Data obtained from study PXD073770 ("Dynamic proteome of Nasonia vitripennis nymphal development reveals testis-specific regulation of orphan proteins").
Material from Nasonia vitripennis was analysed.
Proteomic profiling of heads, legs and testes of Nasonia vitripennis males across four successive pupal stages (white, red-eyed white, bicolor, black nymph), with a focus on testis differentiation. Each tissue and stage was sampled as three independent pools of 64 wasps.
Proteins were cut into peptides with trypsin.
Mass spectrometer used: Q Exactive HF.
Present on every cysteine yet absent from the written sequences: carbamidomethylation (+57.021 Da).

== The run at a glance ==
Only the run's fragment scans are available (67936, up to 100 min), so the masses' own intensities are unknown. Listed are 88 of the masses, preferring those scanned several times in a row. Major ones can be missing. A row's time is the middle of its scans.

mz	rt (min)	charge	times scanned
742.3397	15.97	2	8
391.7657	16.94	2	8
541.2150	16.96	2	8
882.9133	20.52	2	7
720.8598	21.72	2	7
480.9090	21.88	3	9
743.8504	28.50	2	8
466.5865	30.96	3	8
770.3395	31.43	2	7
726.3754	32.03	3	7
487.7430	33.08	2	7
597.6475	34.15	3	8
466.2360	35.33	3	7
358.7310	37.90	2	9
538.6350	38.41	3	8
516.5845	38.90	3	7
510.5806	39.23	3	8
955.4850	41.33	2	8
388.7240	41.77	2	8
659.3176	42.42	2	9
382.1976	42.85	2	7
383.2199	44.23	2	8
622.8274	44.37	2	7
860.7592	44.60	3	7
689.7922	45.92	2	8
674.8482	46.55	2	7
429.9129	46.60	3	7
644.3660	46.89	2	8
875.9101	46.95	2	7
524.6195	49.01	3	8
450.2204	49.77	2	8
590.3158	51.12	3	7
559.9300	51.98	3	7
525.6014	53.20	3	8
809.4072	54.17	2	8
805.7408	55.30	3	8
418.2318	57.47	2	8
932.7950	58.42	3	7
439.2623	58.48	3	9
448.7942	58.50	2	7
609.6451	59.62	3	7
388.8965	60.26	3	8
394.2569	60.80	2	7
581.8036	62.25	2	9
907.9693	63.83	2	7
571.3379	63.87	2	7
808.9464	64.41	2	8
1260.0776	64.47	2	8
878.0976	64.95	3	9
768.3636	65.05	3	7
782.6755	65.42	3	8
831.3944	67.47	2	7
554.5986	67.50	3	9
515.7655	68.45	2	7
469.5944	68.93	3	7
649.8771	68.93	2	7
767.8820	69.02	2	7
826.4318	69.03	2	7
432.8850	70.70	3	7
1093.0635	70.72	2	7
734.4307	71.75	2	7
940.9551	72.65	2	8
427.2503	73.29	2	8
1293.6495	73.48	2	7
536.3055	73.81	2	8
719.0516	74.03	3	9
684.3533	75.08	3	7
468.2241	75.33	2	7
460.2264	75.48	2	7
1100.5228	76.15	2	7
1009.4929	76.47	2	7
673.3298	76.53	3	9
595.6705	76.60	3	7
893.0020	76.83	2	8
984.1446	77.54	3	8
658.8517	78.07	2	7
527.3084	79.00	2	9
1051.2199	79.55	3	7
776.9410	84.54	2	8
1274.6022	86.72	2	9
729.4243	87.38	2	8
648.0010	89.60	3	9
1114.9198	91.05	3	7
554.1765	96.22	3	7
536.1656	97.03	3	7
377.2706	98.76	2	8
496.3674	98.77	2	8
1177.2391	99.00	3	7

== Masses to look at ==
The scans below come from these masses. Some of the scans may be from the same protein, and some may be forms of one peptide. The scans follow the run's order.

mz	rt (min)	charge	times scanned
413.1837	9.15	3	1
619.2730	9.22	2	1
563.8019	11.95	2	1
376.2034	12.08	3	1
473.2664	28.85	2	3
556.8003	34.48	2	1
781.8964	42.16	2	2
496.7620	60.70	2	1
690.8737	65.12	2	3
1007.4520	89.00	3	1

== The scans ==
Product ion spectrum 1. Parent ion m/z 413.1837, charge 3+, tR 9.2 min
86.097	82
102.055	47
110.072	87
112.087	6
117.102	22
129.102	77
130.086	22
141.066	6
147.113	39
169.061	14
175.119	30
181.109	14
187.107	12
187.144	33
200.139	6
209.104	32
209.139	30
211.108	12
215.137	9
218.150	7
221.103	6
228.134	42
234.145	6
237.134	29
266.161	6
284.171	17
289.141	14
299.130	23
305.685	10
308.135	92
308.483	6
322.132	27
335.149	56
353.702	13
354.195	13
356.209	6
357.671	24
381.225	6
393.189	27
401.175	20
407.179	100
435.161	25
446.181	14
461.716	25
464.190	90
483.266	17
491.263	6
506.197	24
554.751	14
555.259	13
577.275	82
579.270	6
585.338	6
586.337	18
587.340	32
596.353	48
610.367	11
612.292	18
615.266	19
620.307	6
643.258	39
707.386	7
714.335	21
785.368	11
Suggested sequence: EGEHAHLECR
Probability correct: 99%
Protein: Titin (A0A7M7QQV0)
Fragment assignments: 175.119 y1; 335.149 y2; 464.190 y3; 577.275 y4; 289.141 y4++; 714.335 y5; 357.671 y5++; 785.368 y6; 393.189 y6++; 461.716 y7++; 554.751 y9++; 446.181 y3-H2O; 169.061 b2-H2O; 435.161 b4-H2O; 506.197 b5-H2O; 643.258 b6-H2O; 322.132 b6-H2O++; 102.055 a1; 407.179 parent-H2O+++; 181.109 int. HA-CO; 209.104 int. HA; 86.097 imm L/I; 110.072 imm H; 112.087 imm R-NH3

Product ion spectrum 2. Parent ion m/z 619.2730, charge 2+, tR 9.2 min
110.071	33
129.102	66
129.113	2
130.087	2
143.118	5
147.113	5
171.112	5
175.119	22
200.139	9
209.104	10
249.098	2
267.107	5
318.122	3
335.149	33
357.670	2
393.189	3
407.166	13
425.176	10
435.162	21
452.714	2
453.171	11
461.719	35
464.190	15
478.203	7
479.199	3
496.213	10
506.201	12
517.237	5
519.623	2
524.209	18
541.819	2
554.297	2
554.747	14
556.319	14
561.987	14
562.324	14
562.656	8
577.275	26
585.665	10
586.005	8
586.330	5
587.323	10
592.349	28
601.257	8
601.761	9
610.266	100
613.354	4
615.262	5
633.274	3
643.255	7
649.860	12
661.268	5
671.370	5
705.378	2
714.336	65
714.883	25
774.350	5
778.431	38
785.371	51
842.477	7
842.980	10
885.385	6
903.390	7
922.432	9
The same neutral mass as scan 1, in a different charge state and at about the same time. Shared peaks include that scan's y3, y4, y5, y5++, y6, y6++, y7++ and y9++.
Suggested sequence: EGEHAHLECR
Probability correct: 99%
Protein: Titin (A0A7M7QQV0)
Fragment assignments: 175.119 y1; 335.149 y2; 464.190 y3; 577.275 y4; 714.336 y5; 357.670 y5++; 785.371 y6; 393.189 y6++; 922.432 y7; 461.719 y7++; 554.747 y9++; 453.171 b4; 524.209 b5; 661.268 b6; 774.350 b7; 903.390 b8; 318.122 y2-NH3; 452.714 y7-H2O++; 517.237 y8-H2O++; 435.162 b4-H2O; 506.201 b5-H2O; 643.255 b6-H2O; 885.385 b8-H2O; 425.176 a4; 496.213 a5; 633.274 a6; 610.266 parent-H2O++; 209.104 int. HA; 249.098 int. EH-H2O; 267.107 int. EH; 110.071 imm H; 129.113 imm R

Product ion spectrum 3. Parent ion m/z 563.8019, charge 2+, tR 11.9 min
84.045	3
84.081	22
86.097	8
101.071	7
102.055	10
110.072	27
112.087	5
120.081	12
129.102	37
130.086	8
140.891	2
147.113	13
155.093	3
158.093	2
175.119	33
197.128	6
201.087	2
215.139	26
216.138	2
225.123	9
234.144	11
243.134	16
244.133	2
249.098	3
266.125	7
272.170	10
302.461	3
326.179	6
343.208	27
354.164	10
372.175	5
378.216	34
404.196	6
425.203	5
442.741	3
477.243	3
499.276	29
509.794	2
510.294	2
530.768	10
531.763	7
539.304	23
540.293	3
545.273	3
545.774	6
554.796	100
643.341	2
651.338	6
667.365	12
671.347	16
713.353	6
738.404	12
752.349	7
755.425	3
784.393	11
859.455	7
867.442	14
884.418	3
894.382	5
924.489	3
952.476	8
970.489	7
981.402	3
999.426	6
Suggested sequence: ELEAQGRPAR
Probability correct: 99%
Protein: Titin (A0A7M7QQV0)
Fragment assignments: 175.119 y1; 343.208 y3; 755.425 y7; 378.216 y7++; 442.741 y8++; 499.276 y9++; 243.134 b2; 372.175 b3; 784.393 b7; 952.476 b9; 158.093 y1-NH3; 326.179 y3-NH3; 539.304 y5-NH3; 667.365 y6-NH3; 738.404 y7-NH3; 867.442 y8-NH3; 225.123 b2-H2O; 354.164 b3-H2O; 425.203 b4-H2O; 102.055 a1; 215.139 a2; 924.489 a9; 554.796 parent-H2O++; 201.087 int. EA; 84.045 imm E-H2O; 86.097 imm L/I; 101.071 imm Q; 112.087 imm R-NH3

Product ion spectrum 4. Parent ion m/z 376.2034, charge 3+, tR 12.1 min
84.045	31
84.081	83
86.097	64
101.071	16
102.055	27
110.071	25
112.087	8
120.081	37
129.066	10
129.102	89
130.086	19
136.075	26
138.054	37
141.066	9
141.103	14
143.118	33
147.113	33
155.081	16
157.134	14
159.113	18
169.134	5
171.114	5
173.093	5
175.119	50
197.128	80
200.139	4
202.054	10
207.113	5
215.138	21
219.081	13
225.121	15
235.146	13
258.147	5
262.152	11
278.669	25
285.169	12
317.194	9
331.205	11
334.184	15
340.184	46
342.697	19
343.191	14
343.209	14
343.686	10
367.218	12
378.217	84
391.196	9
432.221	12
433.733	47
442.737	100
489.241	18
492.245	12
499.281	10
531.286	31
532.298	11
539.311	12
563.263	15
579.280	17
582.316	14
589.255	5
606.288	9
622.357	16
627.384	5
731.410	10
Same neutral mass as scan 3, at another charge and at about the same time. Shared peaks include that scan's y1, y3, y7++, y8++ and y9++.
Suggested sequence: ELEAQGRPAR
Probability correct: 99%
Protein: Titin (A0A7M7QQV0)
Fragment assignments: 175.119 y1; 343.209 y3; 278.669 y5++; 342.697 y6++; 378.217 y7++; 442.737 y8++; 499.281 y9++; 539.311 y5-NH3; 334.184 y6-NH3++; 433.733 y8-H2O++; 225.121 b2-H2O; 432.221 b8-H2O++; 102.055 a1; 215.138 a2; 84.045 imm E-H2O; 86.097 imm L/I; 101.071 imm Q; 112.087 imm R-NH3

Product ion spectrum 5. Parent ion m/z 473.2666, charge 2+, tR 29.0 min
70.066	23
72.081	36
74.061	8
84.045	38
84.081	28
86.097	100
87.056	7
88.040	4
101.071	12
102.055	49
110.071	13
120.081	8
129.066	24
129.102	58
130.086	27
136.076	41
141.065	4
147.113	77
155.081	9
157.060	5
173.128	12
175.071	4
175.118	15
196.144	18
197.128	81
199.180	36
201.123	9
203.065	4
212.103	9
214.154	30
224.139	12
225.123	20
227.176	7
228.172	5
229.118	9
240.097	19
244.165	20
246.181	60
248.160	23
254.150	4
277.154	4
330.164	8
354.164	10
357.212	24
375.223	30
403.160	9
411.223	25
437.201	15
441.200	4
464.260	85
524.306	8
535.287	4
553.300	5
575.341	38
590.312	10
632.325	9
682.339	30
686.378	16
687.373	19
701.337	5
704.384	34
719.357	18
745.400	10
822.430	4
Suggested sequence: QLETVEVK
Probability correct: 99%
Protein: Titin (A0A7M7QQV0)
Fragment assignments: 147.113 y1; 246.181 y2; 375.223 y3; 575.341 y5; 704.384 y6; 129.102 y1-H2O; 130.086 y1-NH3; 228.172 y2-H2O; 357.212 y3-H2O; 686.378 y6-H2O; 224.139 b2-H2O; 225.123 b2-NH3; 354.164 b3-NH3; 553.300 b5-H2O; 682.339 b6-H2O; 101.071 a1; 214.154 a2; 464.260 parent-H2O++; 173.128 int. TV-CO; 201.123 int. TV; 229.118 int. VE; 330.164 int. ETV; 72.081 imm V; 74.061 imm T; 84.045 imm E-H2O; 84.081 imm K-NH3; 86.097 imm L/I; 102.055 imm E

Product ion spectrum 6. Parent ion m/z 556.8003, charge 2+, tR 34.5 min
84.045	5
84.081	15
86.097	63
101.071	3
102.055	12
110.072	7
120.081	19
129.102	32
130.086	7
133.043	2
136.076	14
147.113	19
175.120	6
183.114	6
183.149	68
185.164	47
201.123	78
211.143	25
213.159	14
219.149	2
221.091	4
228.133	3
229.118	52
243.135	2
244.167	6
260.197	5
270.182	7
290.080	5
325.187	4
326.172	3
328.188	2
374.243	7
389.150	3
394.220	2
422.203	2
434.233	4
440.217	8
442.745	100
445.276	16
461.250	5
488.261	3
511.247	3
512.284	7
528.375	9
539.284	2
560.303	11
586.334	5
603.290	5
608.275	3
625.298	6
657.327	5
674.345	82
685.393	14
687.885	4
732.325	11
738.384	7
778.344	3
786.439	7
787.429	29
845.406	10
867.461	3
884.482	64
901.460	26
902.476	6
Suggested sequence: VEPINDANLK
Probability correct: 99%
Protein: Titin (A0A7M7QQV0)
Fragment assignments: 147.113 y1; 260.197 y2; 374.243 y3; 445.276 y4; 560.303 y5; 674.345 y6; 787.429 y7; 394.220 y7++; 884.482 y8; 442.745 y8++; 229.118 b2; 326.172 b3; 129.102 y1-H2O; 130.086 y1-NH3; 867.461 y8-NH3; 434.233 y8-NH3++; 201.123 a2; 183.149 int. PI-CO; 211.143 int. PI; 228.133 int. IN; 325.187 int. PIN; 440.217 int. PIND; 511.247 int. PINDA; 84.045 imm E-H2O; 84.081 imm K-NH3; 86.097 imm L/I; 102.055 imm E

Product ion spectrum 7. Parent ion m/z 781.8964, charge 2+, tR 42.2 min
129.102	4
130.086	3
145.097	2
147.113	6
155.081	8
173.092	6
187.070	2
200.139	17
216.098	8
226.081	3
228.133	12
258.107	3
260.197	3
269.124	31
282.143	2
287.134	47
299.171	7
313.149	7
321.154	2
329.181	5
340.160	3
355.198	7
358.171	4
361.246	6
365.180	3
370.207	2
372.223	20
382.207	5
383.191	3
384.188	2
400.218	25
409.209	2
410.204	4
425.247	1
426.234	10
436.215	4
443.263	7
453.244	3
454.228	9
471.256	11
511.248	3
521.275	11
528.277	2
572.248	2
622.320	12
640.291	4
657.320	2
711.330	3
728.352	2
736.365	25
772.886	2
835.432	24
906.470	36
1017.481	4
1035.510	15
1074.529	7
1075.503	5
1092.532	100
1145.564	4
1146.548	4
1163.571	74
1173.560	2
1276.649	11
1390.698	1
Suggested sequence: ATNLAGEAVNTCTIK
Probability correct: 99%
Protein: Titin (A0A7M7QQV0)
Fragment assignments: 147.113 y1; 260.197 y2; 361.246 y3; 521.275 y4; 622.320 y5; 736.365 y6; 835.432 y7; 906.470 y8; 1035.510 y9; 1092.532 y10; 1163.571 y11; 1276.649 y12; 1390.698 y13; 173.092 b2; 287.134 b3; 400.218 b4; 471.256 b5; 528.277 b6; 657.320 b7; 728.352 b8; 129.102 y1-H2O; 130.086 y1-NH3; 1074.529 y10-H2O; 1075.503 y10-NH3; 1145.564 y11-H2O; 1146.548 y11-NH3; 155.081 b2-H2O; 269.124 b3-H2O; 382.207 b4-H2O; 383.191 b4-NH3; 453.244 b5-H2O; 454.228 b5-NH3; 511.248 b6-NH3; 640.291 b7-NH3; 711.330 b8-NH3; 145.097 a2; 372.223 a4; 443.263 a5; 772.886 parent-H2O++; 187.070 int. GE; 200.139 int. NL-CO; 216.098 int. TN; 228.133 int. NL; 258.107 int. AGE; 299.171 int. NLA; 329.181 int. TNL

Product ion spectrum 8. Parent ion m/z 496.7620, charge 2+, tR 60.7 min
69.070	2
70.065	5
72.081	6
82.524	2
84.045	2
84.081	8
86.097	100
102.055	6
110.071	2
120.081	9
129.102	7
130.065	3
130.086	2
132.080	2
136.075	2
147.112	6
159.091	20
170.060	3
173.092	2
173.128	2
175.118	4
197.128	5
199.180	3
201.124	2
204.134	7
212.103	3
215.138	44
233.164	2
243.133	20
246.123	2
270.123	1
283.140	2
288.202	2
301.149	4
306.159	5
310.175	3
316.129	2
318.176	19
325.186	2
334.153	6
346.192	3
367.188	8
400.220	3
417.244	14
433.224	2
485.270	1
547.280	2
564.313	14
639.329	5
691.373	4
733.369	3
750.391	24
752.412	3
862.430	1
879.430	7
Suggested sequence: IEWFVNGK
Probability correct: 99%
Protein: Titin (A0A7M7QQV0)
Fragment assignments: 147.112 y1; 204.134 y2; 318.176 y3; 417.244 y4; 564.313 y5; 750.391 y6; 879.430 y7; 243.133 b2; 129.102 y1-H2O; 130.086 y1-NH3; 301.149 y3-NH3; 400.220 y4-NH3; 547.280 y5-NH3; 733.369 y6-NH3; 367.188 y6-NH3++; 215.138 a2; 306.159 int. WF-CO; 316.129 int. EW; 334.153 int. WF; 433.224 int. WFV; 72.081 imm V; 84.045 imm E-H2O; 84.081 imm K-NH3; 86.097 imm L/I; 102.055 imm E; 120.081 imm F; 159.091 imm W

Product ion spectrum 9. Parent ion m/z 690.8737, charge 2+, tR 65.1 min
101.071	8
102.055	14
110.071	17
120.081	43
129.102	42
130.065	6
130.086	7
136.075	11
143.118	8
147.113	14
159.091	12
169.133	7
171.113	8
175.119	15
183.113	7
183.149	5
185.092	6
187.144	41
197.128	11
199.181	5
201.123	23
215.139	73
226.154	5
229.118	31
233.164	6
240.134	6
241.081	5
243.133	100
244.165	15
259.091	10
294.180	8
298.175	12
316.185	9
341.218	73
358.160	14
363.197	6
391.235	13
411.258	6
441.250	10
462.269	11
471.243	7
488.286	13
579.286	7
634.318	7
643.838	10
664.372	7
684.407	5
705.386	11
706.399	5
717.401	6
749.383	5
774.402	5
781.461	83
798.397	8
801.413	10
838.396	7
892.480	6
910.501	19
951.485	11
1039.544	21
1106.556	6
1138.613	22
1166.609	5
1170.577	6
Suggested sequence: LEVEEPPVFPPK
Probability correct: 99%
Protein: Titin (A0A7M7QQV0)
Fragment assignments: 147.113 y1; 244.165 y2; 341.218 y3; 488.286 y4; 684.407 y6; 781.461 y7; 391.235 y7++; 910.501 y8; 1039.544 y9; 1138.613 y10; 243.133 b2; 471.243 b4; 129.102 y1-H2O; 130.086 y1-NH3; 226.154 y2-H2O; 215.139 a2; 169.133 int. PV-CO; 197.128 int. PV; 201.123 int. EV-CO; 229.118 int. EV; 241.081 int. EE-H2O; 259.091 int. EE; 294.180 int. PPV; 358.160 int. EVE; 441.250 int. PPVF; 102.055 imm E; 120.081 imm F

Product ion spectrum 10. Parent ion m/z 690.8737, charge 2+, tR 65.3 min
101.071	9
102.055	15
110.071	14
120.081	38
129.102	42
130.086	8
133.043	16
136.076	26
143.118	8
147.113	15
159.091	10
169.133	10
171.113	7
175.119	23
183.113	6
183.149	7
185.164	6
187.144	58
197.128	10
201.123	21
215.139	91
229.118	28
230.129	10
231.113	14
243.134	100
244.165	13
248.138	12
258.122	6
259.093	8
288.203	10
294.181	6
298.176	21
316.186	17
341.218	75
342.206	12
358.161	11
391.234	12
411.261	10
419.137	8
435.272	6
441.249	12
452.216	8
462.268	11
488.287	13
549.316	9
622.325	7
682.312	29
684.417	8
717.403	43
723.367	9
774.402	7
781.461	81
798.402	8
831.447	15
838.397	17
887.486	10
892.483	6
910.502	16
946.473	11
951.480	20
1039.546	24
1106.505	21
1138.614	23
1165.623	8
The same precursor as scan 9 and at about the same time. The peaks in common include scan 9's y2, y3, y4, y7, y7++, y8, y9 and y10.
Suggested sequence: LEVEEPPVFPPK
Probability correct: 99%
Protein: Titin (A0A7M7QQV0)
Fragment assignments: 147.113 y1; 244.165 y2; 341.218 y3; 488.287 y4; 781.461 y7; 391.234 y7++; 910.502 y8; 1039.546 y9; 1138.614 y10; 243.134 b2; 342.206 b3; 129.102 y1-H2O; 130.086 y1-NH3; 215.139 a2; 169.133 int. PV-CO; 197.128 int. PV; 201.123 int. EV-CO; 229.118 int. EV; 259.093 int. EE; 294.181 int. PPV; 358.161 int. EVE; 441.249 int. PPVF; 102.055 imm E; 120.081 imm F

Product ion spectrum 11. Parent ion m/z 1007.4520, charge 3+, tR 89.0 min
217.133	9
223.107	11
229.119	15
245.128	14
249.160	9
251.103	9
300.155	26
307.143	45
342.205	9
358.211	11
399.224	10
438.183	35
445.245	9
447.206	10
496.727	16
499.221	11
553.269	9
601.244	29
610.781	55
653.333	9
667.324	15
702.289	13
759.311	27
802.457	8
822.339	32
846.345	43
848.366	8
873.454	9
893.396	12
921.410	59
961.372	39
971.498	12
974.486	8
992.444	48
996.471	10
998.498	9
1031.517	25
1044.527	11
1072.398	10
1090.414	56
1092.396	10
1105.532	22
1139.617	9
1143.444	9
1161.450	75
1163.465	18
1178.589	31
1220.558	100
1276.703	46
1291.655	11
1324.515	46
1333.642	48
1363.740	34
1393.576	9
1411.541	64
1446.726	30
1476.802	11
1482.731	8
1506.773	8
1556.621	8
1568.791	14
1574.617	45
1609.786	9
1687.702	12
Suggested sequence: TTHDFGYVALDILYSYAEDSGTYMCK
Probability correct: 99%
Protein: Titin (A0A7M7QQV0)
Fragment assignments: 307.143 y2; 438.183 y3; 601.244 y4; 702.289 y5; 759.311 y6; 846.345 y7; 961.372 y8; 1090.414 y9; 1161.450 y10; 1324.515 y11; 1411.541 y12; 1574.617 y13; 1687.702 y14; 822.339 b7; 921.410 b8; 992.444 b9; 496.727 b9++; 1105.532 b10; 553.269 b10++; 1220.558 b11; 610.781 b11++; 1333.642 b12; 667.324 b12++; 1446.726 b13; 1609.786 b14; 1072.398 y9-H2O; 1143.444 y10-H2O; 223.107 int. YS-CO; 229.119 int. LD; 251.103 int. YS; 300.155 int. ALD; 399.224 int. VALD

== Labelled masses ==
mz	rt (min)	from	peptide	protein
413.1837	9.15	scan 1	EGEHAHLECR	Titin (A0A7M7QQV0)
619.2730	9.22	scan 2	EGEHAHLECR	Titin (A0A7M7QQV0)
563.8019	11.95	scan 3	ELEAQGRPAR	Titin (A0A7M7QQV0)
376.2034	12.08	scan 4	ELEAQGRPAR	Titin (A0A7M7QQV0)
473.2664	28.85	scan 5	QLETVEVK	Titin (A0A7M7QQV0)
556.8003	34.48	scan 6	VEPINDANLK	Titin (A0A7M7QQV0)
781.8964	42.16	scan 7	ATNLAGEAVNTCTIK	Titin (A0A7M7QQV0)
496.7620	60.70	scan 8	IEWFVNGK	Titin (A0A7M7QQV0)
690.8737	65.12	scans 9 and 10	LEVEEPPVFPPK	Titin (A0A7M7QQV0)
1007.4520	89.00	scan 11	TTHDFGYVALDILYSYAEDSGTYMCK	Titin (A0A7M7QQV0)

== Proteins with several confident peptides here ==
- Scans 1, 2, 3, 4, 5, 6, 7, 8, 9, 10 and 11: 8 peptides of Titin (A0A7M7QQV0). These scans cover residues 2061-2068, 2094-2121, 2131-2171 and 2193-2214 of its 20151 residues.